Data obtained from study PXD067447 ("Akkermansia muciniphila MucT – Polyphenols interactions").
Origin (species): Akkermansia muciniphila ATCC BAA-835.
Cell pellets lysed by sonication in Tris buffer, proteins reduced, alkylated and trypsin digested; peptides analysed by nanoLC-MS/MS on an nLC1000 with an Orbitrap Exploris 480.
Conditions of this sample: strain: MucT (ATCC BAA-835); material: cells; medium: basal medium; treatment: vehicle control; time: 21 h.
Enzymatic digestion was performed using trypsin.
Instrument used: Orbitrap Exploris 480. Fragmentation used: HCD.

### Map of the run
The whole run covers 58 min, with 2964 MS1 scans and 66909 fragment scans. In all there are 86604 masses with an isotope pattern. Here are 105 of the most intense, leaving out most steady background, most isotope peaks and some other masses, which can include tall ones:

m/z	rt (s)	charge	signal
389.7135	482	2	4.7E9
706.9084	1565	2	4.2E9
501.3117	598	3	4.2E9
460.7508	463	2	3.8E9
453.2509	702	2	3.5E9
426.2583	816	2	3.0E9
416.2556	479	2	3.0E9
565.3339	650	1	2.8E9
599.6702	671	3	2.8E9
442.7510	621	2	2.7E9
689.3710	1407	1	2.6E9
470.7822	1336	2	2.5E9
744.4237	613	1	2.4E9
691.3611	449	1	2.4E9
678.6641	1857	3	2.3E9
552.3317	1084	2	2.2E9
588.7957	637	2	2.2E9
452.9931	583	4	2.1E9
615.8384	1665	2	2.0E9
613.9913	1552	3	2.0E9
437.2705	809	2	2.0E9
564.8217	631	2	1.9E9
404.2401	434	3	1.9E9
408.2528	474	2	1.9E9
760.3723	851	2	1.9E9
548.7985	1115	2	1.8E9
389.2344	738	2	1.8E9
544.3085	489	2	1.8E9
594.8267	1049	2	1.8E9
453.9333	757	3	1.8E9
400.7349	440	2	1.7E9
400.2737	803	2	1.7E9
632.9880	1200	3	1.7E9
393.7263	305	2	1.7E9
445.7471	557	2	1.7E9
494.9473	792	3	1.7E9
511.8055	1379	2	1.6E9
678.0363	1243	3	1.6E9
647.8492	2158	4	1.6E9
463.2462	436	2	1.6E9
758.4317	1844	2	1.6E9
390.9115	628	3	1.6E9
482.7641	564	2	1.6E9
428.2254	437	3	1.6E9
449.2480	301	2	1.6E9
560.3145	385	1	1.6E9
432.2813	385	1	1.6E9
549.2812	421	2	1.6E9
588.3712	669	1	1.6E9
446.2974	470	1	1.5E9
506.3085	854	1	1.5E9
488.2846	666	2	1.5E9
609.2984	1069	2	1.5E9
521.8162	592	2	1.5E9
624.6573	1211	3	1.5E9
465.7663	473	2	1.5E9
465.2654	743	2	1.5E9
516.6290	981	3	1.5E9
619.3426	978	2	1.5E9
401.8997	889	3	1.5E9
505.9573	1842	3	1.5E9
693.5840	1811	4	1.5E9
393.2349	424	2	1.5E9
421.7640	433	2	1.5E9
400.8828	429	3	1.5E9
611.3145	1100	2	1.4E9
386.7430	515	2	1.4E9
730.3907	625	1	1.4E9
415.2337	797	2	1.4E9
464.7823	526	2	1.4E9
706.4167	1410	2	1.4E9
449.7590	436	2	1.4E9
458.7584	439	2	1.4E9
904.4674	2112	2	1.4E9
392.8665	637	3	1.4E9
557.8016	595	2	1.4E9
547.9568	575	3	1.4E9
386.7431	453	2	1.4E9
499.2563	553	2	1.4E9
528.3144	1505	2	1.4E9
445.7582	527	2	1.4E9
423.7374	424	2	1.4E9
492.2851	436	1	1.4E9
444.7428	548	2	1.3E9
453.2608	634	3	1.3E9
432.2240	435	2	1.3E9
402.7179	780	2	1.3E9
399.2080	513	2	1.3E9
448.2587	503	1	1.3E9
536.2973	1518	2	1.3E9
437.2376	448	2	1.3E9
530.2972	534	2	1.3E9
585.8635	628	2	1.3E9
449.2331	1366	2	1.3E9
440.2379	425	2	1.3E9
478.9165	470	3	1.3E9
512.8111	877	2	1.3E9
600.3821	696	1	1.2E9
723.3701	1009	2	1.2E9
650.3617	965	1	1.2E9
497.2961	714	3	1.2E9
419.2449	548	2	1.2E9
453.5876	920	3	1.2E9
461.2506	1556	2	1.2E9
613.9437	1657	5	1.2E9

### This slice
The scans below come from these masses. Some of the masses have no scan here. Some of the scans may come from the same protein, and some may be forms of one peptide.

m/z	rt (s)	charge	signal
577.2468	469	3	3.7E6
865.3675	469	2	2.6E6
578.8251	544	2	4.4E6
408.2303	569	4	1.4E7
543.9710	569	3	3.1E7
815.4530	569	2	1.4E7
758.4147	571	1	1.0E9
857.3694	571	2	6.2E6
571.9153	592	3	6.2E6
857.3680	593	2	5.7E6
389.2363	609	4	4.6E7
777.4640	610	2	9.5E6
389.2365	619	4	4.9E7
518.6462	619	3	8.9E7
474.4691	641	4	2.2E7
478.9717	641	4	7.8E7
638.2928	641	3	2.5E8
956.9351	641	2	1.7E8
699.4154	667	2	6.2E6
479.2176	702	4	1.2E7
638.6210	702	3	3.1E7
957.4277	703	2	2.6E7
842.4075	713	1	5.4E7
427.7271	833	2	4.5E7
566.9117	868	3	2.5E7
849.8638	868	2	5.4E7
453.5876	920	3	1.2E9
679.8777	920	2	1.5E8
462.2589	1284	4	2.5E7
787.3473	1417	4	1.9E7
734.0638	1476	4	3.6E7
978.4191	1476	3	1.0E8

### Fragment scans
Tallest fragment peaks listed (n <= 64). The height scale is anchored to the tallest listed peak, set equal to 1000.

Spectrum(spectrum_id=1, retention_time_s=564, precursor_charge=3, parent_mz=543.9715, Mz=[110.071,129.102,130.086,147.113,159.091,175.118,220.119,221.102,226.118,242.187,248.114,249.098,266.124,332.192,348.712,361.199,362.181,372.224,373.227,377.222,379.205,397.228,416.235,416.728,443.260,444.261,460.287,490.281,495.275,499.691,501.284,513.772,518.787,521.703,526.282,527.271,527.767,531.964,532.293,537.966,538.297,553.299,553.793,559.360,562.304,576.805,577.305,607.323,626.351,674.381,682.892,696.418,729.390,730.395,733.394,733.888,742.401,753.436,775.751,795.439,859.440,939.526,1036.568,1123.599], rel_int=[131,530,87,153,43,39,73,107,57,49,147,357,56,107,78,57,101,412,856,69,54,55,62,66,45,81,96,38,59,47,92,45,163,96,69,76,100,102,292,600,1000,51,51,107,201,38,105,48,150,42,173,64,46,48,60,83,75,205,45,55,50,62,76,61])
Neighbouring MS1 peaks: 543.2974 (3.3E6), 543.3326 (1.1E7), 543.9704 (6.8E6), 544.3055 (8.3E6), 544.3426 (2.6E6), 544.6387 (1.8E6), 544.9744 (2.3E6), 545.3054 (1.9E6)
Candidate sequences:
- QHLKSPWGHVKGQK	near certain, 99%
Ion assignments: Imm-H at 110.071, y1-H2O+ at 129.102, y1-NH3+ at 130.086, y1+ at 147.113, Imm-W at 159.091, LK internal at 242.187, b2-H2O+ at 248.114, b2-NH3+ at 249.098, b2+ at 266.124, y3+ at 332.192, y6++ at 348.712, b3-H2O+ at 361.199, b3-NH3+ at 362.181, y7++ at 377.222, b3+ at 379.205, y4-NH3+ at 443.260, y4+ at 460.287, b4-NH3+ at 490.281, y13+++ at 501.284, y9++ at 518.787, b9-H2O++ at 527.271, b9-NH3++ at 527.767, prec-H2O+++ at 537.966, prec-NH3+++ at 538.297, y10-H2O++ at 553.299, y10-NH3++ at 553.793, y5+ at 559.360, y10++ at 562.304, b10-H2O++ at 576.805, b5-NH3+ at 577.305, y11++ at 626.351, y12-NH3++ at 674.381, y12++ at 682.892, y6+ at 696.418, b13-H2O++ at 733.394, b13-NH3++ at 733.888, b13++ at 742.401, y7+ at 753.436, y9+ at 1036.568, y10+ at 1123.599

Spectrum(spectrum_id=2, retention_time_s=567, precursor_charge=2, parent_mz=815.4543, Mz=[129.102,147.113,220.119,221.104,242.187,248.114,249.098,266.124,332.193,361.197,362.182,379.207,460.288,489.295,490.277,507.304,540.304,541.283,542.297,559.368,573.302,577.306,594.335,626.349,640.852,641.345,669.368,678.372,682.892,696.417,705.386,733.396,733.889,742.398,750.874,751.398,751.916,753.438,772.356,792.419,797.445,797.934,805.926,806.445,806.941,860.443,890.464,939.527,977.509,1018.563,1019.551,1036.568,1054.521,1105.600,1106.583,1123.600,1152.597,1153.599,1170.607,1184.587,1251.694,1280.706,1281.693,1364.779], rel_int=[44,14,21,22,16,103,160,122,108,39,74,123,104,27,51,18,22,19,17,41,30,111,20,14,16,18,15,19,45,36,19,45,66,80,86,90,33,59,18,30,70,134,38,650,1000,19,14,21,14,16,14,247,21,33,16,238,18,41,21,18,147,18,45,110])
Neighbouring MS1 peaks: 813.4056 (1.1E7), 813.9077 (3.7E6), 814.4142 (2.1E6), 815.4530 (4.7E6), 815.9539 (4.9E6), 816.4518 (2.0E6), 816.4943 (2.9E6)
Same neutral mass as scan 1, in a different charge state and at about the same time. Shared peaks include that scan's y3+, y4+, y6+, y7+, y9+, y10+, y11++ and y12++.
Candidate sequences:
- QHLKSPWGHVKGQK	near certain, 99%
Ion assignments: y1-H2O+ at 129.102, y1+ at 147.113, LK internal at 242.187, b2-H2O+ at 248.114, b2-NH3+ at 249.098, b2+ at 266.124, y3+ at 332.193, b3-H2O+ at 361.197, b3-NH3+ at 362.182, b3+ at 379.207, y4+ at 460.288, b4-H2O+ at 489.295, b4-NH3+ at 490.277, b4+ at 507.304, b5-NH3+ at 577.306, b5+ at 594.335, y11++ at 626.349, b11-H2O++ at 640.852, b11-NH3++ at 641.345, b12-H2O++ at 669.368, b12++ at 678.372, y12++ at 682.892, y6+ at 696.417, PWGHVK internal at 705.386, b13-H2O++ at 733.396, b13-NH3++ at 733.889, b13++ at 742.398, y7+ at 753.438, prec-H2O++ at 806.445, prec-NH3++ at 806.941, b7-NH3+ at 860.443, y9+ at 1036.568, b9-NH3+ at 1054.521, y10-H2O+ at 1105.600, y10-NH3+ at 1106.583, y10+ at 1123.600, b10-H2O+ at 1152.597, b10-NH3+ at 1153.599, b10+ at 1170.607, y11+ at 1251.694, b11-H2O+ at 1280.706, b11-NH3+ at 1281.693, y12+ at 1364.779

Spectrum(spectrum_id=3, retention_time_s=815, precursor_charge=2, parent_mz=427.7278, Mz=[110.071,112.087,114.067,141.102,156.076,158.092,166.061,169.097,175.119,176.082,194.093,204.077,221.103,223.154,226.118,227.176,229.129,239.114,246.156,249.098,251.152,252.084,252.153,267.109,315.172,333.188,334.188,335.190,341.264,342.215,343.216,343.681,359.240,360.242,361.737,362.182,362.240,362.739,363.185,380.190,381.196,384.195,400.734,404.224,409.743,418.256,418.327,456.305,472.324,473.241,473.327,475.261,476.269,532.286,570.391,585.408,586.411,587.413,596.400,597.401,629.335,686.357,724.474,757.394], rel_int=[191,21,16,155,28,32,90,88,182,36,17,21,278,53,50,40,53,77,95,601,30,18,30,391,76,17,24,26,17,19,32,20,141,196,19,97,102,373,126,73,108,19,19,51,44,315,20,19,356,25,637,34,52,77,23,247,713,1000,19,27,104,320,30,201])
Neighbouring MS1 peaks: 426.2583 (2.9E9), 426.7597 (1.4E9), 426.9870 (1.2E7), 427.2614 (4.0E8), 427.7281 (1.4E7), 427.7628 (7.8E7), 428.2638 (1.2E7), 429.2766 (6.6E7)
Candidate sequences:
- EHAALSAR	long shot, 30%
Ion assignments: Imm-H at 110.071, Imm-R-NH3 at 112.087, y1-NH3+ at 158.092, y1+ at 175.119, y2-NH3+ at 229.129, a2+ at 239.114, y2+ at 246.156, b2-H2O+ at 249.098, b2+ at 267.109, y3-H2O+ at 315.172, y3+ at 333.188
Probably mixed in: EHILLAR (2+, m/z 426.26): y3+ at 359.240, b3+ at 380.190, y4+ at 472.324, y5+ at 585.408

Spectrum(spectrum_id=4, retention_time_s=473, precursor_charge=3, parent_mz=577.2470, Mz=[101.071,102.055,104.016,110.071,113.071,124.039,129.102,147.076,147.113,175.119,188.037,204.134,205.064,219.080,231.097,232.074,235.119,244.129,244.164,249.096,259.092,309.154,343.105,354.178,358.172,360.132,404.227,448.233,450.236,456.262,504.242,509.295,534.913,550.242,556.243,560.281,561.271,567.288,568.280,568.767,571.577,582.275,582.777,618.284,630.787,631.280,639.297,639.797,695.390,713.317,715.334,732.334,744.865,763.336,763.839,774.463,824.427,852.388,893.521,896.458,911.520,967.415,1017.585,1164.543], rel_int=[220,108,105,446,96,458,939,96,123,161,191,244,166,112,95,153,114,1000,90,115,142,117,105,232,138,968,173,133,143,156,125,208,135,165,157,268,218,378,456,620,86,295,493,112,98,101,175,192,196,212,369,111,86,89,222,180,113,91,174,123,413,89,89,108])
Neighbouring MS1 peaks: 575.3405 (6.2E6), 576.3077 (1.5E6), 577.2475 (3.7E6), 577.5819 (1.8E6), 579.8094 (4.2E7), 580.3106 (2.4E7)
Candidate sequences:
- GM(+15.99)TM(+15.99)NPVDHPNGGGEGK	near certain, 99%
Ion assignments: Imm-E at 102.055, Imm-H at 110.071, y1-H2O+ at 129.102, y1+ at 147.113, y2+ at 204.134, b2+ at 205.064, y8++ at 358.172, y6+ at 504.242, y12++ at 582.275, y7+ at 618.284, y13-NH3++ at 630.787, y13++ at 639.297, y13++ M+1 at 639.797, y8+ at 715.334, y15++ at 763.336, y9+ at 852.388, y10+ at 967.415

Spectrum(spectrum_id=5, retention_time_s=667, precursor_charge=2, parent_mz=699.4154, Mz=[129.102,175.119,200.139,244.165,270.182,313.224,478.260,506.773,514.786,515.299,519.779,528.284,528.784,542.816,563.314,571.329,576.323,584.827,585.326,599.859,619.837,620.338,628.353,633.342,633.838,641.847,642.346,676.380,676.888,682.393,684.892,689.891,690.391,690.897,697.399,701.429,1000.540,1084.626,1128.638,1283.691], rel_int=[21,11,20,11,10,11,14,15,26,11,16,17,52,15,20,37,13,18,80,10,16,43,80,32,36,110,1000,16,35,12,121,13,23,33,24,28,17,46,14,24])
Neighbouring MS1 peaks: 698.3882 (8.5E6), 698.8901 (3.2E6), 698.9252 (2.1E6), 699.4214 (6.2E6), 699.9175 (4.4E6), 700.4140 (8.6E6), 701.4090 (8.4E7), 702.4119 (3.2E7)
Candidate sequences:
- LRKPSDSVIVQR	very likely, 90%
Ion assignments: y1+ at 175.119, prec-NH3++ at 690.897, b6+ at 697.399, y6+ at 701.429, y9+ at 1000.540, y10+ at 1128.638

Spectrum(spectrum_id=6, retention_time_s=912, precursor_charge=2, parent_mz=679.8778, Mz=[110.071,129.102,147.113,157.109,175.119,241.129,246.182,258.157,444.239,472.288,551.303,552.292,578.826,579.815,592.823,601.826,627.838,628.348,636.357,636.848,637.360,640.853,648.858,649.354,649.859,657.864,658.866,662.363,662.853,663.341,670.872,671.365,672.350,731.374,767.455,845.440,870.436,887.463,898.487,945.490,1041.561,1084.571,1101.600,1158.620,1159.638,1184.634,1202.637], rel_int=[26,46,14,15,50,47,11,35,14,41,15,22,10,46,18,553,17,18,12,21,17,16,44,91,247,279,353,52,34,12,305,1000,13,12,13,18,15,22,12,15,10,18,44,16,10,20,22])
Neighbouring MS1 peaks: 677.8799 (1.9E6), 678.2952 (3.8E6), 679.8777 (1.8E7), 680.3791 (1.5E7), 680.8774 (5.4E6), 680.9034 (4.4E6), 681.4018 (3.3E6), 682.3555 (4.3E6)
Candidate sequences:
- TRWMGVRPTVR	near certain, 99%
Ion assignments: y1-H2O+ at 157.109, y1+ at 175.119, b2-NH3+ at 241.129, b2+ at 258.157, b3+ at 444.239, y4+ at 472.288, y9++ at 551.303, b10++ at 592.823, prec-H2O++ at 670.872, prec-NH3++ at 671.365, b6+ at 731.374, y7-NH3+ at 767.455, b7-NH3+ at 870.436, b7+ at 887.463, y8-NH3+ at 898.487, y9-NH3+ at 1084.571, y9+ at 1101.600, b10+ at 1184.634

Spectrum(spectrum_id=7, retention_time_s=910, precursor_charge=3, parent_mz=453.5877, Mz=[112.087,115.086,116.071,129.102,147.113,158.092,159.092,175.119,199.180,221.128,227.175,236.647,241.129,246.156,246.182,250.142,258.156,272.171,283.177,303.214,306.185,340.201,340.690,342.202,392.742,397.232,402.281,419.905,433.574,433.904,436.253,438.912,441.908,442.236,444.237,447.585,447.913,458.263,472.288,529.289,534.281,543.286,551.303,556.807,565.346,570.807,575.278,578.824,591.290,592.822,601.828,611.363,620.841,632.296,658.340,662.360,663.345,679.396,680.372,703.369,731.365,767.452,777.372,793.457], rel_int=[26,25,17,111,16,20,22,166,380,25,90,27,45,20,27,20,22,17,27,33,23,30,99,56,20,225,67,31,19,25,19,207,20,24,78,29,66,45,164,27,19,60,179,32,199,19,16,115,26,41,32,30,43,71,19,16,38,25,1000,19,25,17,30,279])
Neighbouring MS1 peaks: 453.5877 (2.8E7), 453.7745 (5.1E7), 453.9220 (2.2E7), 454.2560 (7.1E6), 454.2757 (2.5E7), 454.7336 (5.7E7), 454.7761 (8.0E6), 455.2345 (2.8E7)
The same neutral mass as scan 6, at another charge and at about the same time. Shared peaks include that scan's b2+, b3+, b6+, b10++, y1+, y4+ and y9++.
Candidate sequences:
- TRWMGVRPTVR	near certain, 99%
Ion assignments: Imm-R-NH3 at 112.087, y1-NH3+ at 158.092, Imm-W at 159.092, y1+ at 175.119, y4++ at 236.647, b2-NH3+ at 241.129, b2+ at 258.156, y5-NH3++ at 306.185, y7++ at 392.742, y10+++ at 419.905, b3+ at 444.237, prec-H2O+++ at 447.585, prec-NH3+++ at 447.913, y8++ at 458.263, y4+ at 472.288, b9-H2O++ at 534.281, b9++ at 543.286, y9++ at 551.303, b4+ at 575.278, b10++ at 592.822, y5-NH3+ at 611.363, y10-NH3++ at 620.841, b5+ at 632.296, a6+ at 703.369, b6+ at 731.365, y7-NH3+ at 767.452
Probably mixed in: LLDYVKR (2+, m/z 453.77): b2+ at 227.175, y2+ at 303.214, b3+ at 342.202, y3+ at 402.281, y4+ at 565.346, y5+ at 680.372, y6+ at 793.457

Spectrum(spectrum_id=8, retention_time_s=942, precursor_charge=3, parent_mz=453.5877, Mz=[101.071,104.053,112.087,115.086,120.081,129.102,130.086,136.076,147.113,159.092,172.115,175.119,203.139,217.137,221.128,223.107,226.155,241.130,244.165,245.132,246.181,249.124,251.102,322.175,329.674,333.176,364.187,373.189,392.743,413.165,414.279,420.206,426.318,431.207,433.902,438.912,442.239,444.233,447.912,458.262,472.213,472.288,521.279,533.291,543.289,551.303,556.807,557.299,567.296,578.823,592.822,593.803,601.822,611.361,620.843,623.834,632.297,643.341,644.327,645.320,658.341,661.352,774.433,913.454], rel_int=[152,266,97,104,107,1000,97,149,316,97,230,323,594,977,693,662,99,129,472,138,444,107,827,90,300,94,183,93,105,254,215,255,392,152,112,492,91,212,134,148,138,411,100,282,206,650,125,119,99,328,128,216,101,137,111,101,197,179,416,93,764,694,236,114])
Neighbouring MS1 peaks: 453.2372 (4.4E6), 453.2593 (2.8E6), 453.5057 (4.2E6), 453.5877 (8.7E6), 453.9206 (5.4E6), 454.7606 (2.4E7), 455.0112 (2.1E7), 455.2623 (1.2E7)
The same precursor as scan 7. Recurring here: that scan's b5+, b9++, b10++, y1+, y4+, y7++, y8++ and y9++.
Candidate sequences:
- TRWMGVRPTVR	near certain, 99%
Ion assignments: Imm-M at 104.053, Imm-R-NH3 at 112.087, Imm-W at 159.092, y1+ at 175.119, b2-NH3+ at 241.130, y7++ at 392.743, b3+ at 444.233, prec-NH3+++ at 447.912, y8++ at 458.262, y4+ at 472.288, b9++ at 543.289, y9++ at 551.303, b10++ at 592.822, y5-NH3+ at 611.361, y10-NH3++ at 620.843, b5+ at 632.297

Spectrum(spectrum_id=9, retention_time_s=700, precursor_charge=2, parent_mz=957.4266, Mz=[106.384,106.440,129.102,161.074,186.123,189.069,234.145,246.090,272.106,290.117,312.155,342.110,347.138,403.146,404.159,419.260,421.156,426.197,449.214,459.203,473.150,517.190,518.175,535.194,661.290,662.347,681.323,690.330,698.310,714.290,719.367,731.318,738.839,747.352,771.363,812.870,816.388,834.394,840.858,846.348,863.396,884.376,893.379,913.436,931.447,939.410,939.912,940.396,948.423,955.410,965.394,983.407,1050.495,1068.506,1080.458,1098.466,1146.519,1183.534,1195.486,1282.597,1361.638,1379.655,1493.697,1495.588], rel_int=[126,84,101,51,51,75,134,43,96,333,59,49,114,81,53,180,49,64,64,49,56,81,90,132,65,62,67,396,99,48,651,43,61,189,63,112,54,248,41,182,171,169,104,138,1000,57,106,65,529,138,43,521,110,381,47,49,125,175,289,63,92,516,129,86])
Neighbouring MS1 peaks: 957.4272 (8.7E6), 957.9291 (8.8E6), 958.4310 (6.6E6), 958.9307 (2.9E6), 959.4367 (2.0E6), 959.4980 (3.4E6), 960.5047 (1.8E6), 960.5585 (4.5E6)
Candidate sequences:
- GMTMNPVDHPN(+0.98)GGGEGKSK	near certain, 99%
Ion assignments: y1-H2O+ at 129.102, a2+ at 161.074, GK internal at 186.123, b2+ at 189.069, y2+ at 234.145, MN internal at 246.090, b3-H2O+ at 272.106, b3+ at 290.117, PVD internal at 312.155, TMN internal at 347.138, b4-H2O+ at 403.146, y4+ at 419.260, b4+ at 421.156, NPVD internal at 426.197, PVDH internal at 449.214, b5-H2O+ at 517.190, b5-NH3+ at 518.175, b5+ at 535.194, PVDHPN(+0.98) internal at 661.290, y7+ at 662.347, y14-H2O++ at 681.323, y14++ at 690.330, b7-NH3+ at 714.290, y8+ at 719.367, b7+ at 731.318, y15-NH3++ at 738.839, y15++ at 747.352, y16++ at 812.870, y9-H2O+ at 816.388, y9+ at 834.394, b17++ at 840.858, b8+ at 846.348, y17++ at 863.396, b18++ at 884.376, y10-H2O+ at 913.436, y10+ at 931.447, prec-H2O++ at 948.423, a9+ at 955.410, b9-H2O+ at 965.394, b9+ at 983.407, y11-H2O+ at 1050.495, y11+ at 1068.506, b10+ at 1080.458, y12+ at 1183.534, b11+ at 1195.486, y13+ at 1282.597, y14-H2O+ at 1361.638, y14+ at 1379.655, y15+ at 1493.697, b15+ at 1495.588

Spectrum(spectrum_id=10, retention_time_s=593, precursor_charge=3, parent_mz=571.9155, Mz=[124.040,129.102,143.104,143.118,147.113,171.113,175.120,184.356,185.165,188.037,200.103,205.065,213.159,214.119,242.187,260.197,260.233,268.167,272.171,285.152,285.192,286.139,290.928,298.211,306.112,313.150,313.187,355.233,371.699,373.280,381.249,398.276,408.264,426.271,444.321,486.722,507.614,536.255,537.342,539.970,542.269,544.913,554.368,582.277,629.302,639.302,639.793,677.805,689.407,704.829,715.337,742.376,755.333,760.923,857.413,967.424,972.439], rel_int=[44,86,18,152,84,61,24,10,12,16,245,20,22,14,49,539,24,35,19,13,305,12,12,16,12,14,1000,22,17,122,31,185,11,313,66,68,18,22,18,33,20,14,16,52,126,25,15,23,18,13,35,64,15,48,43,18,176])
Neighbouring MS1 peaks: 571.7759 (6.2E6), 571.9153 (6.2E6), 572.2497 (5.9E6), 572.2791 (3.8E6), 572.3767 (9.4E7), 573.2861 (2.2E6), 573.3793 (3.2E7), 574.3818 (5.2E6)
Relative to scan 4, the neutral mass is about 15.99 Da lighter. Shared peaks include scan 4's b2+, y1+, y8+, y10+, y12++ and y13++. Moved by the same mass, divided by the ion's charge: that scan's y15++ to 755.333.
Candidate sequences:
- GM(+15.99)TMNPVDHPNGGGEGK	very likely, 90%
Ion assignments: y1-H2O+ at 129.102, y1+ at 147.113, b2+ at 205.065, b3+ at 306.112, y12++ at 582.277, y13++ at 639.302, y8+ at 715.337, y15++ at 755.333, y10+ at 967.424
Probably mixed in: AVDDLSTHER (2+, m/z 571.78): b2+ at 171.113, y1+ at 175.120, b3+ at 286.139, y4+ at 542.269, y5+ at 629.302, y7+ at 857.413, y8+ at 972.439

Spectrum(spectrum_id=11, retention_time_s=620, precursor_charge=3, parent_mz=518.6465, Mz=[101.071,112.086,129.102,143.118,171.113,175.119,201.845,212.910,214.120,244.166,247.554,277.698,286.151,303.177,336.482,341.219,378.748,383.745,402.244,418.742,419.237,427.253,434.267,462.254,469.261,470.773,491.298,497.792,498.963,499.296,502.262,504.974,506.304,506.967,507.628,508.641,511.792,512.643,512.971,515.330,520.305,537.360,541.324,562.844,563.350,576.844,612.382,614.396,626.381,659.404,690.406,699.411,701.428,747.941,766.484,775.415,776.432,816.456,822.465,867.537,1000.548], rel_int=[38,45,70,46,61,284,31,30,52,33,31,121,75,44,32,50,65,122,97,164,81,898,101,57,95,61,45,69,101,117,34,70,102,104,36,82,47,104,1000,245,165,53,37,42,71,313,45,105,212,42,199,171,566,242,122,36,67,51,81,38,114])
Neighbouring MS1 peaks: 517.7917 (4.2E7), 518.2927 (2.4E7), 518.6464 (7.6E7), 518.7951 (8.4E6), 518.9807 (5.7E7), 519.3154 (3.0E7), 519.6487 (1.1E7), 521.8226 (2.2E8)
Compared with scan 5, the neutral mass is about 156.10 Da heavier. Recurring here: that scan's y1+, y6+ and y9+.
Candidate sequences:
- RLRKPSDSVIVQR	near certain, 99%
Ion assignments: Imm-Q at 101.071, Imm-R-NH3 at 112.086, y1+ at 175.119, b4++ at 277.698, y2-NH3+ at 286.151, y2+ at 303.177, IVQ internal at 341.219, y3+ at 402.244, b7-NH3++ at 418.742, b7++ at 427.253, b8-NH3++ at 462.254, b8++ at 470.773, b9-NH3++ at 511.792, prec-H2O+++ at 512.643, prec-NH3+++ at 512.971, y4+ at 515.330, b9++ at 520.305, b4-NH3+ at 537.360, b10++ at 576.844, y5+ at 614.396, b11++ at 626.381, b12++ at 690.406, y12++ at 699.411, y6+ at 701.428, y7+ at 816.456, y9+ at 1000.548

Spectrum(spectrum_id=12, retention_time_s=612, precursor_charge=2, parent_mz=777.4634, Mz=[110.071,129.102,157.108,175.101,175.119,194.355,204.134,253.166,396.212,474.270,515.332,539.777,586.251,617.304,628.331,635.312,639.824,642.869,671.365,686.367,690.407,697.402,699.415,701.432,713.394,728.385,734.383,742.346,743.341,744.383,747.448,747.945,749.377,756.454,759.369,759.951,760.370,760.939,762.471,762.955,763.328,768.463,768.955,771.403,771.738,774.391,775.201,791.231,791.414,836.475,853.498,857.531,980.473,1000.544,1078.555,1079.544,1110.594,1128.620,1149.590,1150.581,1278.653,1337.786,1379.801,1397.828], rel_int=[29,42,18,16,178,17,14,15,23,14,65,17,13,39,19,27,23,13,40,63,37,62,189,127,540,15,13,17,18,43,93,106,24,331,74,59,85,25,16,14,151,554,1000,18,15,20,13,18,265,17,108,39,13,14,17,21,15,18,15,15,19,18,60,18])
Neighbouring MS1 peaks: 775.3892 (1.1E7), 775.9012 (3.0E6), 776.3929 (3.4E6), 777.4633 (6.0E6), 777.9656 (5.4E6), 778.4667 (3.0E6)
Same neutral mass as scan 11, in a different charge state and at about the same time. Recurring here: scan 11's b12++, y1+, y4+, y6+, y9+ and y12++.
Candidate sequences:
- RLRKPSDSVIVQR	near certain, 99%
Ion assignments: y1-H2O+ at 157.108, y1+ at 175.119, b2-NH3+ at 253.166, y4+ at 515.332, y11++ at 642.869, b12++ at 690.407, y12++ at 699.415, y6+ at 701.432, prec-H2O++ at 768.463, prec-NH3++ at 768.955, b7-NH3+ at 836.475, b7+ at 853.498, y9+ at 1000.544, y10+ at 1128.620, b12+ at 1379.801, y12+ at 1397.828

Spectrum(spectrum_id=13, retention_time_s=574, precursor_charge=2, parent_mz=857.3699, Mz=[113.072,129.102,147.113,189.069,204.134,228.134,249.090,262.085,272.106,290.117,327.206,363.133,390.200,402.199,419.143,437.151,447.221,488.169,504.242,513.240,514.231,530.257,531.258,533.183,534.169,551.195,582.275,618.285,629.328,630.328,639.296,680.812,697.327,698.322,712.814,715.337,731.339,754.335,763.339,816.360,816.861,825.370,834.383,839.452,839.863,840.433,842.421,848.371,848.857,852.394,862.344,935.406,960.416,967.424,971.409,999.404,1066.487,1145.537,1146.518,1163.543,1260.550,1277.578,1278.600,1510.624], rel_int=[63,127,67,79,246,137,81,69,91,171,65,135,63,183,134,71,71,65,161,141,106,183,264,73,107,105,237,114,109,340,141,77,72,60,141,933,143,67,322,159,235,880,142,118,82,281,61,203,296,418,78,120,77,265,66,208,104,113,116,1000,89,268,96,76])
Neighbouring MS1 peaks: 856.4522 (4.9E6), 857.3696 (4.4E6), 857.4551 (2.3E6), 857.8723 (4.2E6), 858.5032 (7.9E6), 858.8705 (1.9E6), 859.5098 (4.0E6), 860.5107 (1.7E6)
Same neutral mass as scan 10, in a different charge state and at about the same time. A modification may sit on another residue here, which would move the fragments between the two sites. The peaks in common include scan 10's y1+, y8+, y10+, y12++ and y13++.
Candidate sequences:
- GMTM(+15.99)NPVDHPNGGGEGK	near certain, 99%
Ion assignments: y1-H2O+ at 129.102, y1+ at 147.113, b2+ at 189.069, y2+ at 204.134, TM(+15.99) internal at 249.090, M(+15.99)N internal at 262.085, b3-H2O+ at 272.106, b3+ at 290.117, TM(+15.99)N internal at 363.133, y4+ at 390.200, b4-H2O+ at 419.143, b4+ at 437.151, y5+ at 447.221, y6+ at 504.242, b5-H2O+ at 533.183, b5-NH3+ at 534.169, b5+ at 551.195, y12++ at 582.275, y7+ at 618.285, y13++ at 639.296, y14-CH4SO++ at 680.812, y8-H2O+ at 697.327, y14++ at 712.814, y8+ at 715.337, y15-CH4SO++ at 731.339, y15-H2O++ at 754.335, y15++ at 763.339, prec-CH4SO++ at 825.370, y9-H2O+ at 834.383, prec-H2O++ at 848.371, prec-NH3++ at 848.857, y9+ at 852.394, b8+ at 862.344, b9-CH4SO+ at 935.406, y10+ at 967.424, a9+ at 971.409, b9+ at 999.404, y11+ at 1066.487, y12-H2O+ at 1145.537, y12-NH3+ at 1146.518, y12+ at 1163.543, y13-NH3+ at 1260.550, y13+ at 1277.578

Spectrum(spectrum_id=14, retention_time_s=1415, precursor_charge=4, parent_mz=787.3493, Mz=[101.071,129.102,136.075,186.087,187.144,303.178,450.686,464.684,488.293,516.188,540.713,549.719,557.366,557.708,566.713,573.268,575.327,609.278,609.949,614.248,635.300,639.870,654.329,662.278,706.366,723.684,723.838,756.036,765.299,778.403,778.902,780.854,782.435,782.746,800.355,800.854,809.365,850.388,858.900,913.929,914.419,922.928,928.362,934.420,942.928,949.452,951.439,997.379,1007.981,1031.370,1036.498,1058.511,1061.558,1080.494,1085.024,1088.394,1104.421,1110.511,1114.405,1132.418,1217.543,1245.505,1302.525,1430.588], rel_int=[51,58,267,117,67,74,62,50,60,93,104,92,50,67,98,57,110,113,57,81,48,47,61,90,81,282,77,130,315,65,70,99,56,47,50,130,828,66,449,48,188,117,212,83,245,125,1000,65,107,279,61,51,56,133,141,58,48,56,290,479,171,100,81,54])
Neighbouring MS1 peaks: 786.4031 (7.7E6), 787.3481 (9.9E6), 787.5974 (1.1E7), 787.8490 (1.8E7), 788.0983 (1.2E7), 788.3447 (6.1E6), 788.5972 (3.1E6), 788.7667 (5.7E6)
Candidate sequences:
- RFNEDCYCTIGQVGNTQHMNEMSGKAGR	near certain, 99%
Ion assignments: Imm-Q at 101.071, Imm-Y at 136.075, GQ internal at 186.087, y3+ at 303.178, b7++ at 464.684, y5+ at 488.293, b8++ at 516.188, b9-H2O++ at 557.708, b9++ at 566.713, y6+ at 575.327, y11++ at 609.278, b10-H2O++ at 614.248, y7+ at 706.366, y13++ at 723.838, b6+ at 765.299, y14++ at 780.854, y15-H2O++ at 800.355, y15-NH3++ at 800.854, y15++ at 809.365, y16-NH3++ at 850.388, y16++ at 858.900, y17-H2O++ at 913.929, y17-NH3++ at 914.419, y17++ at 922.928, b7+ at 928.362, y18-NH3++ at 942.928, y9+ at 949.452, y18++ at 951.439, y19++ at 1007.981, b8+ at 1031.370, y20++ at 1058.511, y10+ at 1080.494, a9+ at 1104.421, b9-H2O+ at 1114.405, b9+ at 1132.418, y11+ at 1217.543, b10+ at 1245.505, b11+ at 1302.525, b12+ at 1430.588

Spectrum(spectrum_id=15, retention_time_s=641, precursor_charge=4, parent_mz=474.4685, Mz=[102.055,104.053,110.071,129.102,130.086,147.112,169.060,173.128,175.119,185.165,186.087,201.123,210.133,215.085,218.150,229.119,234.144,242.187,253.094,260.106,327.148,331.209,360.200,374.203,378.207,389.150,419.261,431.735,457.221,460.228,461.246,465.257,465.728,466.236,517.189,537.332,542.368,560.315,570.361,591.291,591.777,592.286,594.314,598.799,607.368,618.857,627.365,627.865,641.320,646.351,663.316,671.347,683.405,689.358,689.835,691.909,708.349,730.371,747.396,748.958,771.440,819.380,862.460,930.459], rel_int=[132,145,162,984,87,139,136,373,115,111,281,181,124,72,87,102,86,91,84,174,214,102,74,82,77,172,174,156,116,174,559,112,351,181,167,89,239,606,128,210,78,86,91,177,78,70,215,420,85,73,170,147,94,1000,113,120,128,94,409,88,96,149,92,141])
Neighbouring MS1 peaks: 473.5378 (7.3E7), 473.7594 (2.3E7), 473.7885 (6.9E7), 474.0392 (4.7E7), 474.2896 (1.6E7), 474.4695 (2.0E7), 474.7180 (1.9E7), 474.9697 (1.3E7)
Candidate sequences:
- GMT(-18.01)MNPVDHPNGGGEGKSK	long shot, 35%
Ion assignments: Imm-E at 102.055, Imm-M at 104.053, Imm-H at 110.071, y1-H2O+ at 129.102, y1-NH3+ at 130.086, y1+ at 147.112, y4++ at 210.133, y2+ at 234.144, y4+ at 419.261, y10-NH3++ at 457.221, y14+++ at 460.228, y10++ at 465.728, b5+ at 517.189, y12++ at 591.777, y13++ at 641.320, y14++ at 689.835, y10+ at 930.459

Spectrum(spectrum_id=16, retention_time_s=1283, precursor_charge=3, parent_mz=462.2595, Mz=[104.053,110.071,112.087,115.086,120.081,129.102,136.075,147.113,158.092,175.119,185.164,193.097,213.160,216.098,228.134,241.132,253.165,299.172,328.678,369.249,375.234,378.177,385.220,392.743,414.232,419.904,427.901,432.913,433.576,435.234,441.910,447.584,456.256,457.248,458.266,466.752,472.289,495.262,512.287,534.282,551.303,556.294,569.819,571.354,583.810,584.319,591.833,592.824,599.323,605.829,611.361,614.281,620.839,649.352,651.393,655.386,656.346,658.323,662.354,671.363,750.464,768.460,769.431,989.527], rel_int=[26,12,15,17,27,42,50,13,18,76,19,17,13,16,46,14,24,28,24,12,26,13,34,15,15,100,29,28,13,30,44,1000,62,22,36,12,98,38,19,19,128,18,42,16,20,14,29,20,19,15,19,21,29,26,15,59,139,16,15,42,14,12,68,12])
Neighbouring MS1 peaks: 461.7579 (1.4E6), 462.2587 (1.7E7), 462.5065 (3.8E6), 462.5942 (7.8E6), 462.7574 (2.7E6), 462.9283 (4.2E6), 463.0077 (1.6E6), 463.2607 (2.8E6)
Relative to scan 7, this peptide measures about 26.02 Da heavier. Recurring here: scan 7's y1+, y4+, y7++, y8++, y9++ and y10+++. Shifted by that mass, divided by the ion's charge: that scan's b9++ to 556.294, b10++ to 605.829.
Candidate sequences:
- (+26.02)-TRWMGVRPTVR	likely, 75%
Ion assignments: Imm-M at 104.053, Imm-R-NH3 at 112.087, y1-NH3+ at 158.092, y1+ at 175.119, y4-NH3++ at 228.134, y3+ at 375.234, y7++ at 392.743, y10+++ at 419.904, prec-H2O+++ at 456.256, b7++ at 457.248, y8++ at 458.266, y4+ at 472.289, y9++ at 551.303, b9++ at 556.294, b10++ at 605.829, y5-NH3+ at 611.361, y10-NH3++ at 620.839

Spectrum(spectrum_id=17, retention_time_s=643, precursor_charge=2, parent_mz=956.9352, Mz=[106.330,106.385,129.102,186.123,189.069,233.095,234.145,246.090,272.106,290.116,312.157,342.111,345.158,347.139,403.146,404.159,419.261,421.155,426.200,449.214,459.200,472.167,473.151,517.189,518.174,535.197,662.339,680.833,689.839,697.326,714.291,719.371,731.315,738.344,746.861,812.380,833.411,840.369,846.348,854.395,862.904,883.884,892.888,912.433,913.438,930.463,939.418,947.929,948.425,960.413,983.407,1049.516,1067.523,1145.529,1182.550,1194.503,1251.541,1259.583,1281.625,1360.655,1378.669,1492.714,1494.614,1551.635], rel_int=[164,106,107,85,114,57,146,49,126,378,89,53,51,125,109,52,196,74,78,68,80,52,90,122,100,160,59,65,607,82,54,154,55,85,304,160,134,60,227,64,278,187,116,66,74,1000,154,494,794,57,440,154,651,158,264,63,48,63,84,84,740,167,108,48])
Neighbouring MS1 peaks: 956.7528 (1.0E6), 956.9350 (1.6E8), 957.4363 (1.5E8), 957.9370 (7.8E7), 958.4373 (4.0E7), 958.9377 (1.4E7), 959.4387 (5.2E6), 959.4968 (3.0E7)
Against scan 9, the neutral mass is about 0.98 Da lighter. Shared peaks include scan 9's b4+, b5+, b7+, b8+, b9+, y2+, y4+ and y8+. Moved by the same mass, divided by the ion's charge: that scan's b11+ to 1194.503, b15+ to 1494.614, b17++ to 840.369, b18++ to 883.884, y9+ to 833.411.
Candidate sequences:
- GMTMNPVDHPNGGGEGKSK	near certain, 99%
Ion assignments: y1-H2O+ at 129.102, GK internal at 186.123, b2+ at 189.069, MT internal at 233.095, y2+ at 234.145, MN internal at 246.090, b3-H2O+ at 272.106, b3+ at 290.116, PVD internal at 312.157, TMN internal at 347.139, b4-H2O+ at 403.146, y4+ at 419.261, b4+ at 421.155, NPVD internal at 426.200, PVDH internal at 449.214, b5-H2O+ at 517.189, b5-NH3+ at 518.174, b5+ at 535.197, y14-H2O++ at 680.833, y14++ at 689.839, b7-NH3+ at 714.291, y8+ at 719.371, b7+ at 731.315, y15-NH3++ at 738.344, y15++ at 746.861, y16++ at 812.380, y9+ at 833.411, b17++ at 840.369, b8+ at 846.348, y17-NH3++ at 854.395, y17++ at 862.904, b18++ at 883.884, y10-NH3+ at 913.438, y10+ at 930.463, prec-H2O++ at 947.929, prec-NH3++ at 948.425, b9+ at 983.407, y11-H2O+ at 1049.516, y11+ at 1067.523, y12+ at 1182.550, b11+ at 1194.503, y13+ at 1281.625, y14-H2O+ at 1360.655, y14+ at 1378.669, y15+ at 1492.714, b15+ at 1494.614, b16+ at 1551.635

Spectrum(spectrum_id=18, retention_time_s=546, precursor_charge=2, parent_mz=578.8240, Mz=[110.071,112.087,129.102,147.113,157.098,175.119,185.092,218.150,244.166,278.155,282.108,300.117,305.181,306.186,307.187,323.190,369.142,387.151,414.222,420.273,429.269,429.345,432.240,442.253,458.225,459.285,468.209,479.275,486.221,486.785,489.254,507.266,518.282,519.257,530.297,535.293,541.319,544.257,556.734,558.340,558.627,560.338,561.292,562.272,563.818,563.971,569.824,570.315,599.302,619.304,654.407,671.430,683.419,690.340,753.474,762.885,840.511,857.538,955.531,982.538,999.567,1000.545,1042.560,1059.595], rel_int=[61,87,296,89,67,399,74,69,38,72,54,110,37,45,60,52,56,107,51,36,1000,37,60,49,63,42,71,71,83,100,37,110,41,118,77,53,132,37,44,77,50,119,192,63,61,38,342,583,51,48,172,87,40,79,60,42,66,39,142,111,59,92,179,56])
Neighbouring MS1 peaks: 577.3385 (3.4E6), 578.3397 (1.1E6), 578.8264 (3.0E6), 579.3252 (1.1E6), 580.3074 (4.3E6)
Candidate sequences:
- PSDSVIVQRR	near certain, 99%
Ion assignments: Imm-R-NH3 at 112.087, a2+ at 157.098, y1+ at 175.119, b2+ at 185.092, b3-H2O+ at 282.108, b3+ at 300.117, b4-H2O+ at 369.142, b4+ at 387.151, y7++ at 429.269, y3-NH3+ at 442.253, a5+ at 458.225, y3+ at 459.285, b5-H2O+ at 468.209, b5+ at 486.221, y8++ at 486.785, y9++ at 530.297, y4-NH3+ at 541.319, y4+ at 558.340, prec-H2O++ at 569.824, prec-NH3++ at 570.315, b6+ at 599.302, y5-NH3+ at 654.407, y5+ at 671.430, y6-NH3+ at 753.474, y7-NH3+ at 840.511, y7+ at 857.538, y8-NH3+ at 955.531, b9+ at 982.538, y9-NH3+ at 1042.560, y9+ at 1059.595

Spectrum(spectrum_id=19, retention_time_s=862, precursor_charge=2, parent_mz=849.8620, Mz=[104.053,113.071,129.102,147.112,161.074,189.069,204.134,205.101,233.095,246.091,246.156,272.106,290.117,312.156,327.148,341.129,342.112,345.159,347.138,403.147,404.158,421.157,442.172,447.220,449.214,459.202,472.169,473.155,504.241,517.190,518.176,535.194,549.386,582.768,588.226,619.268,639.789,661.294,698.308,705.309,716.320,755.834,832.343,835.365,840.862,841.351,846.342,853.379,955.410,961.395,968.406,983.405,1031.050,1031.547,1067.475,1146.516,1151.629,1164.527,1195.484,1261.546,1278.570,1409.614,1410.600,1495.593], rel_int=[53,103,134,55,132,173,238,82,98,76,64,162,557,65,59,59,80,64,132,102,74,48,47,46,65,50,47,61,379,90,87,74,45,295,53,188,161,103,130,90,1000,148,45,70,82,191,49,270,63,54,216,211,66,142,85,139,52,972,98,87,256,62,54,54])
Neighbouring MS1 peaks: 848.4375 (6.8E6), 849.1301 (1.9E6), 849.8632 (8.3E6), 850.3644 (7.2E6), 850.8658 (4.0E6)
Compared with scan 9, this peptide measures about 215.13 Da lighter. Shared peaks include scan 9's b2+, b3+, b4+, b8+, b9+, b11+ and b15+. Moved by the same mass: that scan's y4+ to 204.134 (y2+ here), y7+ to 447.220 (y5+ here), y8+ to 504.241 (y6+ here), y9+ to 619.268 (y7+ here), y10+ to 716.320 (y8+ here).
Candidate sequences:
- GMTMNPVDHPN(+0.98)GGGEGK	near certain, 99%
Ion assignments: Imm-M at 104.053, y1-H2O+ at 129.102, y1+ at 147.112, a2+ at 161.074, b2+ at 189.069, y2+ at 204.134, MT-CO internal at 205.101, MT internal at 233.095, MN internal at 246.091, b3-H2O+ at 272.106, b3+ at 290.117, PVD internal at 312.156, TMN internal at 347.138, b4-H2O+ at 403.147, b4+ at 421.157, y5+ at 447.220, PVDH internal at 449.214, y6+ at 504.241, b5-H2O+ at 517.190, b5-NH3+ at 518.176, y12++ at 582.768, y7+ at 619.268, y13++ at 639.789, PVDHPN(+0.98) internal at 661.294, y8-H2O+ at 698.308, y14++ at 705.309, y8+ at 716.320, y15++ at 755.834, y9-H2O+ at 835.365, prec-H2O++ at 840.862, prec-NH3++ at 841.351, b8+ at 846.342, y9+ at 853.379, a9+ at 955.410, y10+ at 968.406, b9+ at 983.405, y11+ at 1067.475, y12-H2O+ at 1146.516, y12+ at 1164.527, b11+ at 1195.484, y13-NH3+ at 1261.546, y13+ at 1278.570, y14+ at 1409.614, b15+ at 1495.593

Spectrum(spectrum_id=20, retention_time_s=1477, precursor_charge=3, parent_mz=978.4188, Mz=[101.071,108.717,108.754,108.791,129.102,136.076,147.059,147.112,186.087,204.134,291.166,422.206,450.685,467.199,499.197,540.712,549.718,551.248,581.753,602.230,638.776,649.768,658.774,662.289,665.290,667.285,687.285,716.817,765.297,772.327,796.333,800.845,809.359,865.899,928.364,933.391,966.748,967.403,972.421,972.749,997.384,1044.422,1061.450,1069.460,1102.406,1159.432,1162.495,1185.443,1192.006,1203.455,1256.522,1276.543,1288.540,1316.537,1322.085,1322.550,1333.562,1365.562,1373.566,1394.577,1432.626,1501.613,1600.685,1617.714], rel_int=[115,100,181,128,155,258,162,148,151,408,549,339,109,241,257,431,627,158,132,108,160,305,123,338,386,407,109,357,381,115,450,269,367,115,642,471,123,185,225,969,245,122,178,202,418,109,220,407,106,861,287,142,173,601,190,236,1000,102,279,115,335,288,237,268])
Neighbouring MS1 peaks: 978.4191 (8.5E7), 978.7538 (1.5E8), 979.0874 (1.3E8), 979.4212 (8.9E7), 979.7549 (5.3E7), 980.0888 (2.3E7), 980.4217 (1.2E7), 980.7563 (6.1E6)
Candidate sequences:
- RFNEDCYC(+71.04)TIGQVGNTQHMNEMSGK	very likely, 90%
Ion assignments: Imm-Q at 101.071, y1-H2O+ at 129.102, Imm-Y at 136.076, y1+ at 147.112, GQ internal at 186.087, y2+ at 204.134, y3+ at 291.166, y4+ at 422.206, y8++ at 467.199, y5+ at 551.248, y10++ at 581.753, b9++ at 602.230, y11++ at 638.776, b10-H2O++ at 649.768, b10++ at 658.774, b5+ at 662.289, y6+ at 665.290, y12++ at 667.285, b11++ at 687.285, y13++ at 716.817, b6+ at 765.297, y14-NH3++ at 772.327, y7+ at 796.333, b13++ at 800.845, y15++ at 809.359, y16++ at 865.899, b7+ at 928.364, y8+ at 933.391, prec-H2O+++ at 972.421, prec-NH3+++ at 972.749, y9-NH3+ at 1044.422, y9+ at 1061.450, b18++ at 1069.460, b8+ at 1102.406, y10+ at 1162.495, b9-H2O+ at 1185.443, b20++ at 1192.006, b9+ at 1203.455, b21++ at 1256.522, y11+ at 1276.543, a10+ at 1288.540, b10+ at 1316.537, y12+ at 1333.562, b23++ at 1365.562, b11+ at 1373.566, y13+ at 1432.626, b12+ at 1501.613, b13+ at 1600.685, y15+ at 1617.714

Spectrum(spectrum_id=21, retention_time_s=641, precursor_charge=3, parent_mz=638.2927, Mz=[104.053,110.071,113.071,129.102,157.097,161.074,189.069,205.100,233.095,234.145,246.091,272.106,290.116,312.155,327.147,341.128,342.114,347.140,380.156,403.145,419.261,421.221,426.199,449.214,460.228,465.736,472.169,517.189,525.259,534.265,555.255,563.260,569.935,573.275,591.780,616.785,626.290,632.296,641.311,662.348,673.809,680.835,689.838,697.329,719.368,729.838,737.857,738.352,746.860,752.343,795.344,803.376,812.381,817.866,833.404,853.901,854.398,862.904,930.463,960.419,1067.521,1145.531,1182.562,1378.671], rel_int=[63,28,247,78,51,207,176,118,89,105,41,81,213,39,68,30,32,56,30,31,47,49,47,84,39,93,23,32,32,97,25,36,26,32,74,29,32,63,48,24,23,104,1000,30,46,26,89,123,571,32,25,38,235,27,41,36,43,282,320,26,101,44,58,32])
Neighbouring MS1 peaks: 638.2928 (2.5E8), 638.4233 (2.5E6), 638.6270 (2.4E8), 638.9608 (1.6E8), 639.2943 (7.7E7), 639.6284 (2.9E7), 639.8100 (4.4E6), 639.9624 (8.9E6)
The same neutral mass as scan 17, at another charge and at about the same time. The peaks in common include that scan's y9+, y10+, y11+, y14+, y14++, y15++, y16++ and y17++.
Candidate sequences:
- GMTMNPVDHPNGGGEGKSK	near certain, 99%
Ion assignments: Imm-M at 104.053, Imm-H at 110.071, y1-H2O+ at 129.102, a2+ at 161.074, b2+ at 189.069, MT-CO internal at 205.100, MT internal at 233.095, y2+ at 234.145, MN internal at 246.091, b3-H2O+ at 272.106, b3+ at 290.116, PVD internal at 312.155, TMN internal at 347.140, b4-H2O+ at 403.145, y4+ at 419.261, NPVD internal at 426.199, PVDH internal at 449.214, y10++ at 465.736, b5-H2O+ at 517.189, y11-H2O++ at 525.259, y11++ at 534.265, y12++ at 591.780, y13++ at 641.311, y7+ at 662.348, y14-H2O++ at 680.835, y14++ at 689.838, y8+ at 719.368, y15-H2O++ at 737.857, y15-NH3++ at 738.352, y15++ at 746.860, y16-H2O++ at 803.376, y16++ at 812.381, y9+ at 833.404, y17-H2O++ at 853.901, y17-NH3++ at 854.398, y17++ at 862.904, y10+ at 930.463, y11+ at 1067.521, y14+ at 1378.671

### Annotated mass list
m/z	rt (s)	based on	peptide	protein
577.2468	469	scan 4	GM(+15.99)TM(+15.99)NPVDHPNGGGEGK	rplB
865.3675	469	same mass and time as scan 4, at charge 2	GM(+15.99)TM(+15.99)NPVDHPNGGGEGK	rplB
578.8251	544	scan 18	PSDSVIVQRR	rplB
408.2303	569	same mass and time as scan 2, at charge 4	QHLKSPWGHVKGQK	rplB
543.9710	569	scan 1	QHLKSPWGHVKGQK	rplB
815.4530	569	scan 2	QHLKSPWGHVKGQK	rplB
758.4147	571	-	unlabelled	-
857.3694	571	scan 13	GMTM(+15.99)NPVDHPNGGGEGK	rplB
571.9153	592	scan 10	GM(+15.99)TMNPVDHPNGGGEGK	rplB
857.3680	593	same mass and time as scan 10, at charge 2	GM(+15.99)TMNPVDHPNGGGEGK	rplB
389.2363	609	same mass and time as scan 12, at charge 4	RLRKPSDSVIVQR	rplB
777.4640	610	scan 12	RLRKPSDSVIVQR	rplB
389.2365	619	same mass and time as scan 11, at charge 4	RLRKPSDSVIVQR	rplB
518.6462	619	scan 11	RLRKPSDSVIVQR	rplB
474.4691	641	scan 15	GMT(-18.01)MNPVDHPNGGGEGKSK (only a guess)	rplB, if the peptide is right
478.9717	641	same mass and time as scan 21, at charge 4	GMTMNPVDHPNGGGEGKSK	rplB
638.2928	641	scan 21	GMTMNPVDHPNGGGEGKSK	rplB
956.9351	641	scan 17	GMTMNPVDHPNGGGEGKSK	rplB
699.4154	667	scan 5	LRKPSDSVIVQR	rplB
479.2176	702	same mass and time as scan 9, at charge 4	GMTMNPVDHPN(+0.98)GGGEGKSK	rplB
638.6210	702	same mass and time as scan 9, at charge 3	GMTMNPVDHPN(+0.98)GGGEGKSK	rplB
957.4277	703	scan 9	GMTMNPVDHPN(+0.98)GGGEGKSK	rplB
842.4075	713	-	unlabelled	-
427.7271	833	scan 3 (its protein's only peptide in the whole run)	EHAALSAR (only a guess)	Endoribonuclease L-PSP (B2UNM9), if the peptide is right (rests on one peptide)
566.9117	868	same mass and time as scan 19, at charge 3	GMTMNPVDHPN(+0.98)GGGEGK	rplB
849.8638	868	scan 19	GMTMNPVDHPN(+0.98)GGGEGK	rplB
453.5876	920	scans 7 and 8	TRWMGVRPTVR	rplB
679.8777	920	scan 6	TRWMGVRPTVR	rplB
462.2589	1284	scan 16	(+26.02)-TRWMGVRPTVR (uncertain)	rplB, if the peptide is right
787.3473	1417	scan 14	RFNEDCYCTIGQVGNTQHMNEMSGKAGR	rplB
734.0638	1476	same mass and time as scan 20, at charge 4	RFNEDCYC(+71.04)TIGQVGNTQHMNEMSGK	rplB
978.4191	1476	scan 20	RFNEDCYC(+71.04)TIGQVGNTQHMNEMSGK	rplB

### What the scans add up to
- Scans 1, 2, 4, 5, 6, 7, 8, 9, 10, 11, 12, 13, 14, 17, 18, 19, 20 and 21: 9 peptides of Large ribosomal subunit protein uL2 (rplB, B2UMT7). These scans cover residues 183-240, 246-259 and 262-275 of its 278 residues. Scans 15 and 16 may belong here too.